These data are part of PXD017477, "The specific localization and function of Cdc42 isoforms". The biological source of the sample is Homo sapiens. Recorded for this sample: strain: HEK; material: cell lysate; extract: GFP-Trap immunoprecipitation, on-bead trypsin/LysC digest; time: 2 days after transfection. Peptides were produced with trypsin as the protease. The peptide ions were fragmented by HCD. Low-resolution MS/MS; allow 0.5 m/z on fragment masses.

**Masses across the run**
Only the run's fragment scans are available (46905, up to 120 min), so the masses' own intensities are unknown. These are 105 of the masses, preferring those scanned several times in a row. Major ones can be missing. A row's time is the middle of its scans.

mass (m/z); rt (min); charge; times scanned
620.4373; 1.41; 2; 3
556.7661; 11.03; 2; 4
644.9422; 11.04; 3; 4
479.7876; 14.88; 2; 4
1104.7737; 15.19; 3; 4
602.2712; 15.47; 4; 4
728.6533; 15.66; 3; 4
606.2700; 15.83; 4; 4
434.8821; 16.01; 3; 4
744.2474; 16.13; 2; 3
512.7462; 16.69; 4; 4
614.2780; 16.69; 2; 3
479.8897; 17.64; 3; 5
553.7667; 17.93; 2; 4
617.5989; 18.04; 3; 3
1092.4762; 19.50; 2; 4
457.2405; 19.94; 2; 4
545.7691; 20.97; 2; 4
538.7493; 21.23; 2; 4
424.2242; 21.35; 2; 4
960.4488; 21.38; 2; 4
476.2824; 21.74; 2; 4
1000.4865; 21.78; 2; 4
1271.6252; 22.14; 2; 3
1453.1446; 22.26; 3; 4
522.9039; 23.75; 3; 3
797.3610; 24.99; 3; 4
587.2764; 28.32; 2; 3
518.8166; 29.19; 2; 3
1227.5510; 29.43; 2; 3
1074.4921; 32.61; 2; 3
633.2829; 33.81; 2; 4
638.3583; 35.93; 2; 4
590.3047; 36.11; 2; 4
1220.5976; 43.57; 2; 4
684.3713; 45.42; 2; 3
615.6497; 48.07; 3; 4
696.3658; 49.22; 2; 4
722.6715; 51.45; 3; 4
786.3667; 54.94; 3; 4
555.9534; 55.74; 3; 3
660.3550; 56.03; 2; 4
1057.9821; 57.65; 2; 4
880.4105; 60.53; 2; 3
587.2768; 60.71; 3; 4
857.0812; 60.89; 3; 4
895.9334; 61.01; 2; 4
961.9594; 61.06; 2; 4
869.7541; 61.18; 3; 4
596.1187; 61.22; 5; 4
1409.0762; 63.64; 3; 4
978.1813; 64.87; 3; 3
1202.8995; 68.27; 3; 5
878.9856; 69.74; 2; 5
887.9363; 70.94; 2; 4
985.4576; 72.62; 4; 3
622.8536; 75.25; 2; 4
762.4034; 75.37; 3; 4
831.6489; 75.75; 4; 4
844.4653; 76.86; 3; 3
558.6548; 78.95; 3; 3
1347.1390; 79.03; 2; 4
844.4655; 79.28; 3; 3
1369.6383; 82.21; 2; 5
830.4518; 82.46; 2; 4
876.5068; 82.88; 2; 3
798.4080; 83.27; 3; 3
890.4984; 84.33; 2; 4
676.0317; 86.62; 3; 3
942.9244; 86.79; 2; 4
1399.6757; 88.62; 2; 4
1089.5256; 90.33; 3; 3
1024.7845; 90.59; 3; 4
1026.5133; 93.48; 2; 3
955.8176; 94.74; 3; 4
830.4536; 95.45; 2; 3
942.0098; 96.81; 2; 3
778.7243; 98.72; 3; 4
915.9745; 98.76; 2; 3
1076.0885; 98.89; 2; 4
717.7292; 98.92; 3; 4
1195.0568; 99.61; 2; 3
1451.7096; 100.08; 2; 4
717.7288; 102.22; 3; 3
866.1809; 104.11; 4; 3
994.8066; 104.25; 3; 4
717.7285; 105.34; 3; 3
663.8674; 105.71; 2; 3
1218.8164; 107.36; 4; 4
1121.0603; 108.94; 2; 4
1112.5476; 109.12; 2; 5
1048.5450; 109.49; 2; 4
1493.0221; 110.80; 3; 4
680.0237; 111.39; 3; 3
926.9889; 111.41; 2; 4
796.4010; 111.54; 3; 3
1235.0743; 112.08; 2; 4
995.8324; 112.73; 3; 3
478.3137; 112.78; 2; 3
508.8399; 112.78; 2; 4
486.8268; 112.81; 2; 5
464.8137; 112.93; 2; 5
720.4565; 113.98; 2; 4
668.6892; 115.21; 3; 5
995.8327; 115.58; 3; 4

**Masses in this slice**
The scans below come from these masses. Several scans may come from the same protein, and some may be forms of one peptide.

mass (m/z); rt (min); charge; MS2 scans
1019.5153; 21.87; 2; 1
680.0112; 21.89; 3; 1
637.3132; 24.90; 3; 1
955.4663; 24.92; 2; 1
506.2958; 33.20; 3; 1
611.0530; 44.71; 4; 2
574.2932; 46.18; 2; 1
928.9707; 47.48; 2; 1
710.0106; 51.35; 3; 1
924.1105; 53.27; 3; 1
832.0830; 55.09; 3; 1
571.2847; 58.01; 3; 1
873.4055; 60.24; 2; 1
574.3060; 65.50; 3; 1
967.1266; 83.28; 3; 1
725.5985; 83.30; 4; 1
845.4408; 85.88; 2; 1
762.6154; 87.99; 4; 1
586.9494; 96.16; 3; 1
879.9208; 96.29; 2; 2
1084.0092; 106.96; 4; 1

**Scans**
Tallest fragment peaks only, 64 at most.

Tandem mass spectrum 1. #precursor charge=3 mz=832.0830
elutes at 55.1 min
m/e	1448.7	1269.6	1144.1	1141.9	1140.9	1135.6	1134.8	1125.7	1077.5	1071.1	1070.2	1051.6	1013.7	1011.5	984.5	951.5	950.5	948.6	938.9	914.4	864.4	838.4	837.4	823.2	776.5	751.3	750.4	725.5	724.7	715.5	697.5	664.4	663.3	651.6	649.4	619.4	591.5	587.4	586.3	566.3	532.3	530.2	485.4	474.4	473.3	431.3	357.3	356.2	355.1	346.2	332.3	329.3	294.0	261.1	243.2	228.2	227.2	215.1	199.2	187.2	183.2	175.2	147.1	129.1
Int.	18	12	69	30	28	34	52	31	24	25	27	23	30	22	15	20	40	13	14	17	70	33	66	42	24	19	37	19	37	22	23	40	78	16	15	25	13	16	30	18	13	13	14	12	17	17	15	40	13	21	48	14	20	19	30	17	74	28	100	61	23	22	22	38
Possible identities: {"LLELCNKPVDGSSSTLSMSTHFK": "90%"}
From: Serine/threonine-protein kinase ATR (ATR, Q13535)
Peak labels: 129.1 = y1-H2O, 147.1 = y1, 199.2 = a2, 227.2 = b2, 356.2 = b3, 431.3 = y3, 532.3 = y4, 619.4 = y5, 750.4 = y6, 751.3 = y6 iso1, 837.4 = y7, 838.4 = y7 iso1, 938.9 = b18²⁺, 950.5 = y8, 951.5 = y8 iso1, 1013.7 = y19²⁺, 1051.6 = y9, 1070.2 = y20²⁺, 1125.7 = b10, 1134.8 = y21²⁺, 1269.6 = b12

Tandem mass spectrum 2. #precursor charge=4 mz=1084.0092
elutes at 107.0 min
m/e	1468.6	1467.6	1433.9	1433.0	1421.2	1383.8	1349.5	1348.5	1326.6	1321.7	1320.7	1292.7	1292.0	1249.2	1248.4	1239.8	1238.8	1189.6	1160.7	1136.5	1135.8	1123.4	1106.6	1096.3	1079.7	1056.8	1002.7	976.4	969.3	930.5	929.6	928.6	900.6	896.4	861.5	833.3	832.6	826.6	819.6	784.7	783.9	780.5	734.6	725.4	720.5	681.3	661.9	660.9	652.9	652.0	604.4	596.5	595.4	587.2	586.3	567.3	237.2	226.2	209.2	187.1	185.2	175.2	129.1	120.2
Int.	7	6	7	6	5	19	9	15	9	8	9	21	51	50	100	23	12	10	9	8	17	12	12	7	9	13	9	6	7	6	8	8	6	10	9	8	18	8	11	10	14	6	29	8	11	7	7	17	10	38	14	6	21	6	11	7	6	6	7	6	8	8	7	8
Possible identities: {"SSECMKDDPITLFVALSPQGTAQ[+0.9840]GELFLDDGHTFNYQTR": "35%", "SSECMKDDPITLFVALSPQ[+0.9840]GTAQGELFLDDGHTFNYQTR": "25%", "SSECMKDDPITLFVALSPQGTAQGELFLDDGHTFNYQTR isolated at M+1": "15%"}
From: Neutral alpha-glucosidase AB (GANAB, Q14697), if the peptide is right
Peak labels (first sequence): 120.2 = imm(F), 567.3 = y4, 604.4 = b11²⁺, 652.0 = b12-H2O²⁺, 660.9 = b12²⁺, 681.3 = y5, 734.6 = b13²⁺, 783.9 = b14²⁺, 819.6 = b15²⁺, 896.4 = b8, 928.6 = y15²⁺, 976.4 = b9-NH3, 1079.7 = precursor-H2O⁴⁺, 1106.6 = b10, 1123.4 = y9, 1136.5 = y20²⁺, 1189.6 = b11-H2O, 1238.8 = y10, 1239.8 = b24²⁺ or y22-H2O²⁺, 1248.4 = y22²⁺, 1292.0 = y23²⁺, 1320.7 = b12, 1321.7 = b12 iso1, 1348.5 = y24²⁺, 1433.9 = y26²⁺, 1467.6 = b13, 1468.6 = b13 iso1

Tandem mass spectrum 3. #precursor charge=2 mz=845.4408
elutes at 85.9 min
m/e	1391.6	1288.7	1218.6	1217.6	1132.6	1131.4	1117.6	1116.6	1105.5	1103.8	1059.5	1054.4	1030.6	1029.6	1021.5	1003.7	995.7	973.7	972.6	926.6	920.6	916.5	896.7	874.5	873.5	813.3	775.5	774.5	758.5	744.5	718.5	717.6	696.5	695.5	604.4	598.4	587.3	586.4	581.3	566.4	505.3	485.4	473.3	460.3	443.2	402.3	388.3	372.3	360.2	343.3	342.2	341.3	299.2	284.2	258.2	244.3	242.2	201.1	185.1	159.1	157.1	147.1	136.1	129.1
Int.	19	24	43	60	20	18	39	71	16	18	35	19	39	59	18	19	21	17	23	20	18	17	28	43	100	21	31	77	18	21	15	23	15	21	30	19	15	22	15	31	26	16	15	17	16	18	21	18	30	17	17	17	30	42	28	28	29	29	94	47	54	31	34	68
Possible identities: {"AINCATSGVVGLVNCLR": "90%"}
From: Fatty acid synthase (FASN, P49327)
Peak labels: 157.1 = a2 or y1-H2O, 185.1 = b2, 299.2 = b3, 402.3 = b4, 473.3 = b5, 505.3 = y4, 586.4 = y5-H2O, 604.4 = y5, 717.6 = y6, 774.5 = y7, 775.5 = y7 iso1, 873.5 = y8, 874.5 = y8 iso1, 916.5 = b10, 972.6 = y9, 973.7 = y9 iso1, 1029.6 = y10, 1030.6 = y10 iso1, 1116.6 = y11, 1117.6 = y11 iso1, 1217.6 = y12, 1218.6 = y12 iso1, 1288.7 = y13, 1391.6 = y14

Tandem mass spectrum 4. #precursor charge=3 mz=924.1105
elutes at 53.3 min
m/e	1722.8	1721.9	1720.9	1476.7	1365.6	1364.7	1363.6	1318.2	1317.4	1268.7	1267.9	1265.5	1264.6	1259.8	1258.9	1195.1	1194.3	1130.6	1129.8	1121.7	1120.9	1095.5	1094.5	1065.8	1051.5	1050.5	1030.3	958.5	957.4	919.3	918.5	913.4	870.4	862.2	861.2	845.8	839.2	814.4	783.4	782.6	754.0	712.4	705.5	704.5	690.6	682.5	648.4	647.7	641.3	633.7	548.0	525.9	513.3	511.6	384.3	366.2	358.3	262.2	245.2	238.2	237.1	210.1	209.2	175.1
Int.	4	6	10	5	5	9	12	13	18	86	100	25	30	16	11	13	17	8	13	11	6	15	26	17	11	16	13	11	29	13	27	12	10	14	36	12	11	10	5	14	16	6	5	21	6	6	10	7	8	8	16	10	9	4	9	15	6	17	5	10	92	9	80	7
Possible identities: {"HVFEQASNHPFLVGLHSCFQTESR": "90%"}
From: Protein kinase C iota type (PRKCI, P41743)
Peak labels: 175.1 = y1, 209.2 = a2, 237.1 = b2, 245.2 = y2-NH3, 262.2 = y2, 366.2 = b3-H2O, 384.3 = b3 or y6²⁺, 513.3 = b4, 525.9 = b9²⁺, 548.0 = y9²⁺, 641.3 = b5, 647.7 = b11²⁺, 682.5 = y12²⁺, 704.5 = b12²⁺, 712.4 = b6, 754.0 = b13²⁺, 782.6 = b14²⁺, 839.2 = b15²⁺, 845.8 = y22³⁺, 861.2 = y15²⁺, 870.4 = y7, 913.4 = b8, 918.5 = precursor-H2O³⁺, 957.4 = y8, 958.5 = y8 iso1, 1030.3 = y18²⁺, 1050.5 = b9, 1051.5 = b9 iso1, 1065.8 = y19²⁺, 1094.5 = y9, 1095.5 = y9 iso1, 1129.8 = y20²⁺, 1194.3 = y21²⁺, 1264.6 = y11, 1265.5 = y11 iso1, 1267.9 = y22²⁺, 1317.4 = y23²⁺, 1363.6 = y12, 1364.7 = y12 iso1, 1476.7 = y13, 1720.9 = y15, 1721.9 = y15 iso1

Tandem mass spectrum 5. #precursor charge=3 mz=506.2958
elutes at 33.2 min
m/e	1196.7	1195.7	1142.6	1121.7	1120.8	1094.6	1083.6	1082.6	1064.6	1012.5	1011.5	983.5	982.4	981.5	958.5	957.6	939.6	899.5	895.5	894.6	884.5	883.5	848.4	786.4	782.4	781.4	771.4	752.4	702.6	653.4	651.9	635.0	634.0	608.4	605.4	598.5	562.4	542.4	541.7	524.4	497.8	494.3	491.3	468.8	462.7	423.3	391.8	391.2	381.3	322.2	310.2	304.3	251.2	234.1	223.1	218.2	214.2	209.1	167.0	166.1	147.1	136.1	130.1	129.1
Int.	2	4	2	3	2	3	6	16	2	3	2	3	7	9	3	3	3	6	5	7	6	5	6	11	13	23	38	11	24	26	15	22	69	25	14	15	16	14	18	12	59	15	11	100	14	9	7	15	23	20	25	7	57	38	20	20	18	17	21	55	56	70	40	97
Possible identities: {"IHALTSLKETLYK": "99%"}
From: Serine/threonine-protein kinase ATR (ATR, Q13535)
Peak labels: 129.1 = y1-H2O, 136.1 = imm(Y), 147.1 = y1, 218.2 = b4²⁺, 223.1 = a2, 251.2 = b2, 310.2 = y2, 322.2 = b3, 391.2 = y6²⁺, 423.3 = y3, 468.8 = y12³⁺, 491.3 = y8²⁺, 524.4 = y4, 541.7 = y9²⁺, 598.5 = y10²⁺, 605.4 = b6-H2O, 634.0 = y11²⁺, 653.4 = y5, 702.6 = y12²⁺, 781.4 = y6, 782.4 = y6 iso1, 894.6 = y7, 895.5 = y7 iso1, 981.5 = y8, 982.4 = y8 iso1, 1064.6 = y9-H2O, 1082.6 = y9, 1083.6 = y9 iso1, 1094.6 = b10, 1195.7 = y10, 1196.7 = y10 iso1

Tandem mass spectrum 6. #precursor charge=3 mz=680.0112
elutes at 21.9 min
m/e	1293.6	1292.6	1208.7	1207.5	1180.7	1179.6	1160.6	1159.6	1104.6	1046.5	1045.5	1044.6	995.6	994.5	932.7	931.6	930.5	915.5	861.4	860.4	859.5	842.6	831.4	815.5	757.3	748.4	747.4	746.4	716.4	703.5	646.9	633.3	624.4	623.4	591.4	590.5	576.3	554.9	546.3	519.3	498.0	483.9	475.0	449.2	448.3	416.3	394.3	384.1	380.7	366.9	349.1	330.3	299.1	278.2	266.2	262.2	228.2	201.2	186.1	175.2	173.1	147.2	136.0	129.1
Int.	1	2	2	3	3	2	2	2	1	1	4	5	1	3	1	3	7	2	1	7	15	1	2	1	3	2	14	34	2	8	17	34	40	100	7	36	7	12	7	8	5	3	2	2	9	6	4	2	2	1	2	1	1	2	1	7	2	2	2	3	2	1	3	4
Possible identities: {"KAGHHQTAYNALLNAGESR": "99%"}
From: Serine/threonine-protein kinase ATR (ATR, Q13535)
Peak labels: 129.1 = b3²⁺, 136.0 = imm(Y), 175.2 = y1, 262.2 = y2, 394.3 = b4, 416.3 = b8²⁺, 448.3 = y4, 449.2 = y4 iso1, 498.0 = b9²⁺, 519.3 = y5, 554.9 = b10²⁺, 590.5 = b11²⁺, 633.3 = y6, 646.9 = b12²⁺, 703.5 = b13²⁺, 746.4 = y7, 747.4 = y7 iso1, 831.4 = b8, 859.5 = y8, 860.4 = y8 iso1, 930.5 = y9, 931.6 = y9 iso1, 994.5 = b9, 995.6 = b9 iso1, 1044.6 = y10, 1045.5 = y10 iso1, 1179.6 = b11, 1207.5 = y11, 1208.7 = y11 iso1

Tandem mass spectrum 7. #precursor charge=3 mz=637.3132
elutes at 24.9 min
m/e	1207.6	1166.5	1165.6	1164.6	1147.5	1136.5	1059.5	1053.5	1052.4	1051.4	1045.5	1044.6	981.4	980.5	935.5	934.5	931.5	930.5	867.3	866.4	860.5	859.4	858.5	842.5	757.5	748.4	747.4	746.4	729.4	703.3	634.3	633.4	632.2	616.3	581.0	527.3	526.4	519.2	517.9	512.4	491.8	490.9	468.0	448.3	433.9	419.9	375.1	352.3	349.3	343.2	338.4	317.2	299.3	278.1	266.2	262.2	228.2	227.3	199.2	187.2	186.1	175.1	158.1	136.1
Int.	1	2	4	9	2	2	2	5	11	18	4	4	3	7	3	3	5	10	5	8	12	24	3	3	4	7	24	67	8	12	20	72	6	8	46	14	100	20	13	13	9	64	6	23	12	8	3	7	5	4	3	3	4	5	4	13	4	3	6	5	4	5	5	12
Relative to scan 6, the neutral mass is about 128.09 Da lighter. The peaks in common include that scan's y4, y5, y6, y7, y8, y9, y10 and y11. Shifted by that mass, divided by the ion's charge: that scan's b4 to 266.2 (b3 here), b8 to 703.3 (b7 here), b8²⁺ to 352.3 (b7²⁺ here), b9 to 866.4 (b8 here), b9²⁺ to 433.9 (b8²⁺ here).
Possible identities: {"AGHHQTAYNALLNAGESR": "99%"}
From: Serine/threonine-protein kinase ATR (ATR, Q13535)
Peak labels: 136.1 = imm(Y), 158.1 = y1-NH3, 175.1 = y1, 262.2 = y2, 266.2 = b3, 352.3 = b7²⁺, 433.9 = b8²⁺, 448.3 = y4, 490.9 = b9²⁺, 519.2 = y5, 526.4 = b10²⁺, 616.3 = y6-NH3, 632.2 = b6, 633.4 = y6, 634.3 = y6 iso1, 703.3 = b7, 729.4 = y7-NH3, 746.4 = y7, 747.4 = y7 iso1, 842.5 = y8-NH3, 859.4 = y8, 860.5 = y8 iso1, 866.4 = b8, 867.3 = b8 iso1, 930.5 = y9, 931.5 = y9 iso1, 980.5 = b9, 981.4 = b9 iso1, 1044.6 = y10, 1045.5 = y10 iso1, 1051.4 = b10, 1052.4 = b10 iso1, 1147.5 = b11-NH3, 1164.6 = b11, 1165.6 = b11 iso1, 1207.6 = y11

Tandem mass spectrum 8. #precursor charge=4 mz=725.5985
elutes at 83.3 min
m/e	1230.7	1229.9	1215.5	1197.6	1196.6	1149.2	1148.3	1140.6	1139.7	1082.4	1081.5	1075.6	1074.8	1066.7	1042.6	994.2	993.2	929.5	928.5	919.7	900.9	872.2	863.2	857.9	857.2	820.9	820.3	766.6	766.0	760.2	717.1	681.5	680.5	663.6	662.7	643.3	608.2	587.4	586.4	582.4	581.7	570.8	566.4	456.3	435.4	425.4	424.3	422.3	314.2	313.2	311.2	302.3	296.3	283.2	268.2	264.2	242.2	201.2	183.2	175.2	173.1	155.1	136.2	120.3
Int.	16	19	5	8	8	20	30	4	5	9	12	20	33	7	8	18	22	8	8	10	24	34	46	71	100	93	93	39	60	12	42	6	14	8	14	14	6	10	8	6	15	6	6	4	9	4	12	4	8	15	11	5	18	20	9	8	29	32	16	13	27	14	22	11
Possible identities: {"EALQYFYFLRDEKDSQGENMFLR": "99%"}
From: Nuclear pore complex protein Nup93 (NUP93, Q8N1F7)
Peak labels: 120.3 = imm(F), 136.2 = imm(Y), 173.1 = a2, 175.2 = y1, 183.2 = b2-H2O, 201.2 = b2, 296.3 = b3-H2O, 424.3 = b4-H2O, 425.4 = b4-H2O iso1, 435.4 = y3, 566.4 = y4, 587.4 = b5-H2O, 662.7 = y11²⁺ or y16³⁺, 680.5 = y5, 681.5 = y5 iso1, 717.1 = y17³⁺, 766.0 = y18³⁺, 820.3 = y19³⁺, 863.2 = y14²⁺, 900.9 = b14-H2O²⁺ or y21³⁺, 919.7 = y15²⁺, 993.2 = y16²⁺, 1074.8 = y17²⁺, 1081.5 = y9, 1082.4 = y9 iso1, 1148.3 = y18²⁺, 1196.6 = y10, 1229.9 = y19²⁺

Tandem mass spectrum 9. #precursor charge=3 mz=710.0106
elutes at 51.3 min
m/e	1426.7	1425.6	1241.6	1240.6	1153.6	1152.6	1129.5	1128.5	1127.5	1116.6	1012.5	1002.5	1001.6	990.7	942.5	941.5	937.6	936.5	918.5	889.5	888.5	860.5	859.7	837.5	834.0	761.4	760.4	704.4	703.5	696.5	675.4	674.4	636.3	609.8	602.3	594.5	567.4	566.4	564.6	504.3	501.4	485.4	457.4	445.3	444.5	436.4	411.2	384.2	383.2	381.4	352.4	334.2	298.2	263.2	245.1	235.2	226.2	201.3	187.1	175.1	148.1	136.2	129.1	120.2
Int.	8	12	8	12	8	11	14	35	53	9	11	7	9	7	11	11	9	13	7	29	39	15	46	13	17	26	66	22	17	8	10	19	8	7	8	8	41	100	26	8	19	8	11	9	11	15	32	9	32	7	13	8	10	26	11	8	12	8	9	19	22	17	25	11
Possible identities: {"LGCHPQTGFADIQGHPFFR": "90%"}
From: Protein kinase C iota type (PRKCI, P41743)
Peak labels: 120.2 = imm(F), 175.1 = y1, 235.2 = y3²⁺, 352.4 = y5²⁺, 383.2 = a4, 411.2 = b4, 501.4 = y8²⁺, 564.6 = b11²⁺, 566.4 = y4, 567.4 = y4 iso1, 594.5 = y10²⁺, 636.3 = b6, 696.5 = y12²⁺, 703.5 = y5, 760.4 = y6, 761.4 = y6 iso1, 859.7 = y15²⁺, 888.5 = y7, 889.5 = y7 iso1, 941.5 = b9, 1001.6 = y8, 1002.5 = y8 iso1, 1012.5 = b10, 1116.6 = y9, 1127.5 = b11, 1128.5 = b11 iso1, 1240.6 = b12, 1241.6 = b12 iso1, 1425.6 = b14, 1426.7 = b14 iso1

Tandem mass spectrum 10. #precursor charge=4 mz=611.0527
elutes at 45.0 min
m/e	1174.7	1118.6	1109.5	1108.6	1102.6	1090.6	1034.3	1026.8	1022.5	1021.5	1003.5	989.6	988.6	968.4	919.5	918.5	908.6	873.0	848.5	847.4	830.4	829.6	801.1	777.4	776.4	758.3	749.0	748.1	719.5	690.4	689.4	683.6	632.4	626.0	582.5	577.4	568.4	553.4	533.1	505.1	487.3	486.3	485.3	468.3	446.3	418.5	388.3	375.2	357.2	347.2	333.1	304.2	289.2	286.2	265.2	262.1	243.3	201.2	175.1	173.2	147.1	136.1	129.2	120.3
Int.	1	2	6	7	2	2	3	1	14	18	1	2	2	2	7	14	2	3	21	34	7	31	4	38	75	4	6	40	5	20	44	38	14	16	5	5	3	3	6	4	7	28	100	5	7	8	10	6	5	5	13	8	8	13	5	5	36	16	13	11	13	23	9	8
Possible identities: no peptide assigned

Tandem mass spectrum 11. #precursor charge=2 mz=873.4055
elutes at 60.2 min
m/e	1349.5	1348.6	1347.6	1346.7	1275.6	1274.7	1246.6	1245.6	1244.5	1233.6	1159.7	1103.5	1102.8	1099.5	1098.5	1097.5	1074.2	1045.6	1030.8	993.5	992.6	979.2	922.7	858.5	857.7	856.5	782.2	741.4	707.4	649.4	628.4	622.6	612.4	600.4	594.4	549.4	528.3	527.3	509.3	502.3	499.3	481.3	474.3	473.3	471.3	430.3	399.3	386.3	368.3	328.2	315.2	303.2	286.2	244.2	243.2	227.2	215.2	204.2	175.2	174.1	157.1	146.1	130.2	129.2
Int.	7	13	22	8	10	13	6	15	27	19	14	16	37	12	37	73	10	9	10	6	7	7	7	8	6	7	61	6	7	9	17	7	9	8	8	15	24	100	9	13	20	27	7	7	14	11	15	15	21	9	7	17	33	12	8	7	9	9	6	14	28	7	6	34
Possible identities: {"GVELCFPENETPPEGK": "90%"}
From: Serine/threonine-protein kinase ATR (ATR, Q13535)
Peak labels: 129.2 = a2, 157.1 = b2, 204.2 = y2, 286.2 = b3, 315.2 = y3-H2O, 399.3 = b4, 430.3 = y4, 474.3 = a5, 502.3 = b5, 509.3 = y5-H2O, 527.3 = y5, 528.3 = y5 iso1, 549.4 = y10²⁺, 628.4 = y6, 649.4 = b6, 1097.5 = y10, 1098.5 = y10 iso1, 1244.5 = y11, 1245.6 = y11 iso1, 1347.6 = y12, 1348.6 = y12 iso1

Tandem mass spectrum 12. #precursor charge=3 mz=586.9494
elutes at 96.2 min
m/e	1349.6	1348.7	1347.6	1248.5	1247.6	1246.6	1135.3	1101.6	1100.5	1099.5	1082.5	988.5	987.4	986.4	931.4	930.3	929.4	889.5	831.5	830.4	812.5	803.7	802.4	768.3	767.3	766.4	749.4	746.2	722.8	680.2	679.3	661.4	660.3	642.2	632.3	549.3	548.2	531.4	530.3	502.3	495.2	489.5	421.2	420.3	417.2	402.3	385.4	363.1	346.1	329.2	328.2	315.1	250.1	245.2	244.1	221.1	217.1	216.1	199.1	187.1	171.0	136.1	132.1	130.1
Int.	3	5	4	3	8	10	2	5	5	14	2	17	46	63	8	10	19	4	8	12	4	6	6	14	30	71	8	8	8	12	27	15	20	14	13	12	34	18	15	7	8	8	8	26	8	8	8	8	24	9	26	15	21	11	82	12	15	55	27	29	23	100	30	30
Possible identities: {"GWAPTFLGYSMQGLCK": "90%"}
From: Solute carrier family 25 member 3 (SLC25A3, Q00325)
Peak labels: 130.1 = y1-NH3, 136.1 = imm(Y), 216.1 = a2, 244.1 = b2, 250.1 = y2, 315.1 = b3, 346.1 = y3-NH3, 363.1 = y3, 402.3 = y4-H2O, 420.3 = y4, 421.2 = y4 iso1, 495.2 = b5-H2O, 530.3 = y5-H2O, 531.4 = y5-NH3, 548.2 = y5, 549.3 = y5 iso1, 632.3 = a6, 642.2 = b6-H2O, 660.3 = b6, 679.3 = y6, 680.2 = y6 iso1, 722.8 = y13²⁺, 766.4 = y7, 767.3 = y7 iso1, 802.4 = a8, 812.5 = b8-H2O, 830.4 = b8, 831.5 = b8 iso1, 929.4 = y8, 930.3 = y8 iso1, 986.4 = y9, 987.4 = y9 iso1, 1082.5 = y10-NH3, 1099.5 = y10, 1100.5 = y10 iso1, 1246.6 = y11, 1247.6 = y11 iso1, 1347.6 = y12

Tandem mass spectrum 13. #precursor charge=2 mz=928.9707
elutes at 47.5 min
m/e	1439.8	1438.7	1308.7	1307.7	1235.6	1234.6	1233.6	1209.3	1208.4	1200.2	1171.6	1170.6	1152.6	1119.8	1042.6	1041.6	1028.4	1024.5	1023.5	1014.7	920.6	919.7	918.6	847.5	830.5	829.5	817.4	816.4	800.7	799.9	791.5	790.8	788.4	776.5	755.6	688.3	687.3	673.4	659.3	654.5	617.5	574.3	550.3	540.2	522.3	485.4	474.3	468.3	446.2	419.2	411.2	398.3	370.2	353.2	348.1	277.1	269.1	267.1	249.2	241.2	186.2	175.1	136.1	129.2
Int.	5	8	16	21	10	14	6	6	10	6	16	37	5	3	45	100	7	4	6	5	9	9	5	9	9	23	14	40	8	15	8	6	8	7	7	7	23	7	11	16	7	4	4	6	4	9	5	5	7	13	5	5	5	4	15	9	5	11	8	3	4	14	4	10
Possible identities: {"LYAAMHEPDGVAGVSAIR": "99%"}
From: Serine/threonine-protein kinase ATR (ATR, Q13535)
Peak labels: 136.1 = imm(Y), 175.1 = y1, 249.2 = a2, 277.1 = b2, 348.1 = b3, 419.2 = b4, 446.2 = y4, 522.3 = a5, 550.3 = b5, 654.5 = y13²⁺, 659.3 = a6, 673.4 = y7, 687.3 = b6, 688.3 = b6 iso1, 788.4 = a7, 790.8 = y16²⁺, 816.4 = b7, 817.4 = b7 iso1, 829.5 = y9, 830.5 = y9 iso1, 919.7 = precursor-H2O²⁺, 1023.5 = y11-H2O, 1028.4 = b9, 1041.6 = y11, 1042.6 = y11 iso1, 1152.6 = y12-H2O, 1170.6 = y12, 1171.6 = y12 iso1, 1307.7 = y13, 1308.7 = y13 iso1, 1438.7 = y14, 1439.8 = y14 iso1

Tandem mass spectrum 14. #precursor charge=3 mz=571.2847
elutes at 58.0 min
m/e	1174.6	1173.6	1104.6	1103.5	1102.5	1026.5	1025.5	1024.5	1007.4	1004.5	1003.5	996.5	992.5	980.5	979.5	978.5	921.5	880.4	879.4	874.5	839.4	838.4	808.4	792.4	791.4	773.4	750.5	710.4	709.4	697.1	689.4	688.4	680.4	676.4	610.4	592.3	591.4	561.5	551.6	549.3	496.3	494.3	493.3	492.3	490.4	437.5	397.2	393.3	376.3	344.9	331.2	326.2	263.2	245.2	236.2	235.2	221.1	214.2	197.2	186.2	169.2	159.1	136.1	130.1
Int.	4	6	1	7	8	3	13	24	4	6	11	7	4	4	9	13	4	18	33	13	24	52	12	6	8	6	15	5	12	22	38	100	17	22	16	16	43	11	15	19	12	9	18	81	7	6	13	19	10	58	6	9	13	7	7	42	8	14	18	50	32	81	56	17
Possible identities: {"NVMGHAVEWPVVMSR": "99%"}
From: Serine/threonine-protein kinase ATR (ATR, Q13535)
Peak labels: 159.1 = imm(W), 186.2 = a2, 197.2 = b2-NH3 or y3²⁺, 214.2 = b2, 245.2 = y2-NH3, 344.9 = y6²⁺, 376.3 = y3-NH3, 393.3 = y3, 492.3 = y4, 493.3 = y4 iso1, 561.5 = b10²⁺, 591.4 = y5, 610.4 = b6, 688.4 = y6, 689.4 = y6 iso1, 709.4 = b7, 710.4 = b7 iso1, 838.4 = b8, 839.4 = b8 iso1, 874.5 = y7, 1003.5 = y8, 1004.5 = y8 iso1, 1007.4 = b9-NH3, 1024.5 = b9, 1025.5 = b9 iso1, 1102.5 = y9, 1173.6 = y10, 1174.6 = y10 iso1

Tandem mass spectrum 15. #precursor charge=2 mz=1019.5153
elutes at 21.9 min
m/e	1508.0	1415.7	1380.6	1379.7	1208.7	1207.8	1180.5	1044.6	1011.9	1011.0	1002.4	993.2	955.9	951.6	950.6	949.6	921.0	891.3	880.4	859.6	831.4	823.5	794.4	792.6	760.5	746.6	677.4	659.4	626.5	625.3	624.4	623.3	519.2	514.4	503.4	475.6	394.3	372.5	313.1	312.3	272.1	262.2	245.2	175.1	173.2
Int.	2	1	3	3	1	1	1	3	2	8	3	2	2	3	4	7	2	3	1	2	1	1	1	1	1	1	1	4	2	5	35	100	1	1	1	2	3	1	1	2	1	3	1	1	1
Same neutral mass as scan 6, at another charge and at about the same time. Shared peaks include scan 6's b4, y1, y2 and y10.
Possible identities: {"KAGHHQTAYNALLNAGESR": "90%"}
From: Serine/threonine-protein kinase ATR (ATR, Q13535)
Peak labels: 175.1 = y1, 262.2 = y2, 394.3 = b4, 659.4 = b6, 760.5 = b7, 1044.6 = y10, 1379.7 = y13

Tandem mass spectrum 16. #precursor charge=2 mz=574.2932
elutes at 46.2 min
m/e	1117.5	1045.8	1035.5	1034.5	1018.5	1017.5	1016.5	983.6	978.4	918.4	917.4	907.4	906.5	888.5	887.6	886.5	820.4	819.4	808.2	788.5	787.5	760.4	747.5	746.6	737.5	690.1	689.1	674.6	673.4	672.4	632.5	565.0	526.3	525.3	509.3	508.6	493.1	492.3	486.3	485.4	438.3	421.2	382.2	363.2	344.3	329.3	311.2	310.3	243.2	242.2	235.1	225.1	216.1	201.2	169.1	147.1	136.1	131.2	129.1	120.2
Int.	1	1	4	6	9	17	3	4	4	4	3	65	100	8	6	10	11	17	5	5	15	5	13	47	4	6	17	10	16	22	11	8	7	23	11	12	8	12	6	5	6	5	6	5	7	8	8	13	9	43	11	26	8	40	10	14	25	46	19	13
Possible identities: {"LQSFFSQYK": "99%"}
From: Serine/threonine-protein kinase ATR (ATR, Q13535)
Peak labels: 120.2 = imm(F), 129.1 = y1-H2O, 136.1 = imm(Y), 147.1 = y1, 225.1 = b2-NH3, 242.2 = b2, 310.3 = y2, 329.3 = b3, 421.2 = y3-NH3, 438.3 = y3, 525.3 = y4, 526.3 = y4 iso1, 672.4 = y5, 819.4 = y6, 888.5 = y7-H2O, 906.5 = y7, 907.4 = y7 iso1, 1016.5 = y8-H2O, 1017.5 = y8-NH3, 1018.5 = y8-NH3 iso1, 1034.5 = y8, 1035.5 = y8 iso1

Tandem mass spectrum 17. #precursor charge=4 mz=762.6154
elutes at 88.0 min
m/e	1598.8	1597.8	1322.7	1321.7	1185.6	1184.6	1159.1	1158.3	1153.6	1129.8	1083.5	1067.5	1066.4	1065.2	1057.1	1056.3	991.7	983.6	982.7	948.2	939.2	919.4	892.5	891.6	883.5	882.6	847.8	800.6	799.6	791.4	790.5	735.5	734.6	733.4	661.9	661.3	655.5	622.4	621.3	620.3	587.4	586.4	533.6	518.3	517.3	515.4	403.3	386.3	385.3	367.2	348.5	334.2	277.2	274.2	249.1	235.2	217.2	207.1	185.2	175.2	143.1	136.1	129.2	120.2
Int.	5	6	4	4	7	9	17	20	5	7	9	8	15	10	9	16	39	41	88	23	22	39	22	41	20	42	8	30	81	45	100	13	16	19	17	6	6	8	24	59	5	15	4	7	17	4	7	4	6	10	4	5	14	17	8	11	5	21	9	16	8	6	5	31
Possible identities: {"AYYRGDIMITHFEPSISFEGLCNEVR": "90%"}
From: Protein kinase C iota type (PRKCI, P41743)
Peak labels: 120.2 = imm(F), 136.1 = imm(Y), 175.2 = y1, 207.1 = a2, 217.2 = b2-H2O, 235.2 = b2, 274.2 = y2, 367.2 = y6²⁺, 385.3 = y3-H2O, 403.3 = y3, 517.3 = y4, 518.3 = y4 iso1, 620.3 = y5, 621.3 = y5 iso1, 733.4 = y6, 790.5 = y7, 791.4 = y7 iso1, 799.6 = b13²⁺, 847.8 = b14²⁺, 882.6 = b23³⁺ or b15-H2O²⁺, 891.6 = b15²⁺, 919.4 = y8, 939.2 = b16-H2O²⁺, 948.2 = b16²⁺, 982.7 = b17-H2O²⁺ or y17²⁺, 991.7 = b17²⁺, 1056.3 = b18-H2O²⁺, 1065.2 = b18²⁺, 1066.4 = y9, 1067.5 = y9 iso1, 1083.5 = b9, 1129.8 = b19²⁺, 1153.6 = y10, 1158.3 = b20²⁺, 1184.6 = b10, 1185.6 = b10 iso1, 1321.7 = b11, 1322.7 = b11 iso1, 1597.8 = b13, 1598.8 = b13 iso1

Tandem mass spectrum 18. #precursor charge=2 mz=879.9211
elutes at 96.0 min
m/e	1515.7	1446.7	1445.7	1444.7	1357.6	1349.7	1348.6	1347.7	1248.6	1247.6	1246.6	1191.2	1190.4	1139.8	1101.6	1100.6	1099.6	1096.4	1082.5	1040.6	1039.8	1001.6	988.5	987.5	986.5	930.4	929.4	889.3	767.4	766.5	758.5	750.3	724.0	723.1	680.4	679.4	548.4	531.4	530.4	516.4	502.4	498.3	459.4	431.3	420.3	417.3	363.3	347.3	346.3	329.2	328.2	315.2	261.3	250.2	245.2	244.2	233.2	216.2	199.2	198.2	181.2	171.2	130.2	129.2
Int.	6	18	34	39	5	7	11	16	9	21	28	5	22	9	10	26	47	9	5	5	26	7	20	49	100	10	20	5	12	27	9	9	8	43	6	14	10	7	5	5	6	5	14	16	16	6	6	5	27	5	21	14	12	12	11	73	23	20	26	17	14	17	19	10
Same neutral mass as scan 12, at another charge and at about the same time. Shared peaks include scan 12's y6, y7, y8, y9, y10, y11, y12 and y13²⁺.
Possible identities: {"GWAPTFLGYSMQGLCK": "90%"}
From: Solute carrier family 25 member 3 (SLC25A3, Q00325)
Peak labels: 130.2 = y1-NH3, 216.2 = a2, 244.2 = b2, 250.2 = y2, 315.2 = b3, 346.3 = y3-NH3, 363.3 = y3, 420.3 = y4, 530.4 = y5-H2O, 531.4 = y5-NH3, 548.4 = y5, 679.4 = y6, 680.4 = y6 iso1, 723.1 = y13²⁺, 758.5 = y14²⁺, 766.5 = y7, 767.4 = y7 iso1, 929.4 = y8, 930.4 = y8 iso1, 986.5 = y9, 987.5 = y9 iso1, 1082.5 = y10-NH3, 1099.6 = y10, 1100.6 = y10 iso1, 1246.6 = y11, 1247.6 = y11 iso1, 1347.7 = y12, 1348.6 = y12 iso1, 1444.7 = y13, 1445.7 = y13 iso1, 1515.7 = y14

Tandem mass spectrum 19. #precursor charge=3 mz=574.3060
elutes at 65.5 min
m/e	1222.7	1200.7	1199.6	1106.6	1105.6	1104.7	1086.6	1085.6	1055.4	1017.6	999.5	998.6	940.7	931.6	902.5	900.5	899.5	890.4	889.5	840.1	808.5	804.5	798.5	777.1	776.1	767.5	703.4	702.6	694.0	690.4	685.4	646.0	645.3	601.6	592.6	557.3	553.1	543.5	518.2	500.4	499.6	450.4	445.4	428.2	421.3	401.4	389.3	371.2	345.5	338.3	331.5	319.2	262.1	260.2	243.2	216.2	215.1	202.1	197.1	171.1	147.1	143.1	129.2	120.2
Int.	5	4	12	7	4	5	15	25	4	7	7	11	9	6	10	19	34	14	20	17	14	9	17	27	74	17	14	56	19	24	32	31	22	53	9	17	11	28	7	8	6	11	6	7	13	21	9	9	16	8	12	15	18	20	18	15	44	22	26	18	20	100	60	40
Possible identities: {"GIFNGFSVTLKED[Dehydrated]GVR": "75%", "GIFNGFSVTLKE[Dehydrated]DGVR": "15%"}
The peaks do not settle the modification site.
From: Solute carrier family 25 member 3 (SLC25A3, Q00325)
Peak labels (first sequence): 120.2 = imm(F), 143.1 = a2, 171.1 = b2, 215.1 = y4²⁺, 428.2 = y4, 450.4 = y8²⁺, 543.5 = y10²⁺, 557.3 = y5, 645.3 = y12²⁺, 685.4 = y6, 702.6 = y13²⁺, 776.1 = y14²⁺, 798.5 = y7, 899.5 = y8, 900.5 = y8 iso1, 998.6 = y9, 999.5 = y9 iso1, 1085.6 = y10, 1086.6 = y10 iso1

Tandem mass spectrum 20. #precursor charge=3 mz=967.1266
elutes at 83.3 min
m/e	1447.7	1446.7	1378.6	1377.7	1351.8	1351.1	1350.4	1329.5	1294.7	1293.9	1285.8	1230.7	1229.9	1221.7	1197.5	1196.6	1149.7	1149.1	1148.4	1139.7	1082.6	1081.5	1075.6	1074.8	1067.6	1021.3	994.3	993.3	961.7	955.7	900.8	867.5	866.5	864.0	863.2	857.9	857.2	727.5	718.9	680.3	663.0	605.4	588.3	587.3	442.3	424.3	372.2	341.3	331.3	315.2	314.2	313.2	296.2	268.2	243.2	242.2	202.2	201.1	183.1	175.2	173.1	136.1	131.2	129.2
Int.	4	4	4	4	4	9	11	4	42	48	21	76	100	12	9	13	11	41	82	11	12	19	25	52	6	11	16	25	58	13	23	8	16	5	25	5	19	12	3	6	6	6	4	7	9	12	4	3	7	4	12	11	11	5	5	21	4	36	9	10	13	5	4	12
Same neutral mass as scan 8, at another charge and at about the same time. Recurring here: scan 8's y5, y9, y10, y14²⁺, y16²⁺, y17²⁺, y18²⁺ and y19²⁺.
Possible identities: {"EALQYFYFLRDEKDSQGENMFLR": "99%"}
From: Nuclear pore complex protein Nup93 (NUP93, Q8N1F7)
Peak labels: 136.1 = imm(Y), 173.1 = a2, 175.2 = y1, 183.1 = b2-H2O, 201.1 = b2, 296.2 = b3-H2O, 314.2 = b3, 424.3 = b4-H2O, 442.3 = b4, 587.3 = b5-H2O, 605.4 = b5, 663.0 = y11²⁺, 680.3 = y5, 727.5 = y12²⁺, 863.2 = y14²⁺, 866.5 = y7, 867.5 = y7 iso1, 900.8 = y21³⁺ or b14-H2O²⁺, 993.3 = y16²⁺, 1074.8 = y17²⁺, 1081.5 = y9, 1082.6 = y9 iso1, 1148.4 = y18²⁺, 1196.6 = y10, 1197.5 = y10 iso1, 1229.9 = y19²⁺, 1293.9 = y20²⁺, 1350.4 = y21²⁺, 1446.7 = b11, 1447.7 = b11 iso1

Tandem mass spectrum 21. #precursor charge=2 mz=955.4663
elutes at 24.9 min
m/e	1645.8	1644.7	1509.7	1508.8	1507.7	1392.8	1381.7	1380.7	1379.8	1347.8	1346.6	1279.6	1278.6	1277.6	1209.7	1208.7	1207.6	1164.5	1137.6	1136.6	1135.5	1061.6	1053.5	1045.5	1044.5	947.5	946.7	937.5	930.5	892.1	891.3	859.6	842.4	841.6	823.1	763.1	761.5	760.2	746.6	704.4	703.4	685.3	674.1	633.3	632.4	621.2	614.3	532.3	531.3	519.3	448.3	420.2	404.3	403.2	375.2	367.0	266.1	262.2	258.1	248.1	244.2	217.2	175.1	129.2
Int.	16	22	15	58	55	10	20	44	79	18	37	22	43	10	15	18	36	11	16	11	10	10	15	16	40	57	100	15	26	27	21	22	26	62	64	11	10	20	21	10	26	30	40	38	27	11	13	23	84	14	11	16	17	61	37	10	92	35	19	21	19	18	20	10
Same neutral mass as scan 7, in a different charge state and at about the same time. The peaks in common include that scan's y4, y5, y6, y7, y8, y9, y10 and y11.
Possible identities: {"AGHHQTAYNALLNAGESR": "99%"}
From: Serine/threonine-protein kinase ATR (ATR, Q13535)
Peak labels: 129.2 = b2, 175.1 = y1, 244.2 = y2-H2O, 248.1 = b3-H2O, 262.2 = y2, 266.1 = b3, 375.2 = a4, 403.2 = b4, 404.3 = b4 iso1, 448.3 = y4, 519.3 = y5, 531.3 = b5, 532.3 = b5 iso1, 614.3 = b6-H2O, 632.4 = b6, 633.3 = y6, 685.3 = b7-H2O, 703.4 = b7, 704.4 = b7 iso1, 746.6 = y7, 823.1 = y15²⁺, 859.6 = y8, 930.5 = y9, 946.7 = precursor-H2O²⁺, 1044.5 = y10, 1045.5 = y10 iso1, 1136.6 = a11, 1164.5 = b11, 1207.6 = y11, 1208.7 = y11 iso1, 1277.6 = b12, 1278.6 = y12, 1279.6 = y12 iso1, 1379.8 = y13, 1380.7 = y13 iso1, 1507.7 = y14, 1508.8 = y14 iso1, 1644.7 = y15, 1645.8 = y15 iso1

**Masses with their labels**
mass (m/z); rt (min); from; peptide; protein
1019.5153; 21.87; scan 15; KAGHHQTAYNALLNAGESR; ATR
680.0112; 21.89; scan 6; KAGHHQTAYNALLNAGESR; ATR
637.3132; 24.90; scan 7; AGHHQTAYNALLNAGESR; ATR
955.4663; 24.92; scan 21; AGHHQTAYNALLNAGESR; ATR
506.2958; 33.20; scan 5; IHALTSLKETLYK; ATR
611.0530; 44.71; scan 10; unknown; -
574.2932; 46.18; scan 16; LQSFFSQYK; ATR
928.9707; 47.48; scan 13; LYAAMHEPDGVAGVSAIR; ATR
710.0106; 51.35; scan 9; LGCHPQTGFADIQGHPFFR; PRKCI
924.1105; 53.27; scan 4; HVFEQASNHPFLVGLHSCFQTESR; PRKCI
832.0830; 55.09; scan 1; LLELCNKPVDGSSSTLSMSTHFK; ATR
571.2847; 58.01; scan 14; NVMGHAVEWPVVMSR; ATR
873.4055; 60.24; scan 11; GVELCFPENETPPEGK; ATR
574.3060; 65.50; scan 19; GIFNGFSVTLKED[Dehydrated]GVR (site uncertain); SLC25A3
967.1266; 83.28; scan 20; EALQYFYFLRDEKDSQGENMFLR; NUP93
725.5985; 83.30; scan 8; EALQYFYFLRDEKDSQGENMFLR; NUP93
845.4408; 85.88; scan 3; AINCATSGVVGLVNCLR; FASN
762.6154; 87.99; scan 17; AYYRGDIMITHFEPSISFEGLCNEVR; PRKCI
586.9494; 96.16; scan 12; GWAPTFLGYSMQGLCK; SLC25A3
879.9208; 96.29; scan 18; GWAPTFLGYSMQGLCK; SLC25A3
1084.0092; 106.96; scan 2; SSECMKDDPITLFVALSPQGTAQ[+0.9840]GELFLDDGHTFNYQTR (only a guess); GANAB, if the peptide is right

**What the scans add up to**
- Scans 1, 5, 6, 7, 11, 13, 14, 15, 16 and 21: 8 peptides of Serine/threonine-protein kinase ATR (ATR, Q13535). These scans cover residues 163-177, 922-930, 1301-1313, 1679-1696, 1933-1951, 1979-1994 and 2222-2244 of its 2644 residues.
- Scans 4, 9 and 17: 3 peptides of Protein kinase C iota type (PRKCI, P41743). These scans cover residues 30-55, 304-327 and 505-523 of its 596 residues.
- Scans 12, 18 and 19: 2 peptides of Solute carrier family 25 member 3 (SLC25A3, Q00325). These scans cover residues 102-117 and 122-137 of its 362 residues.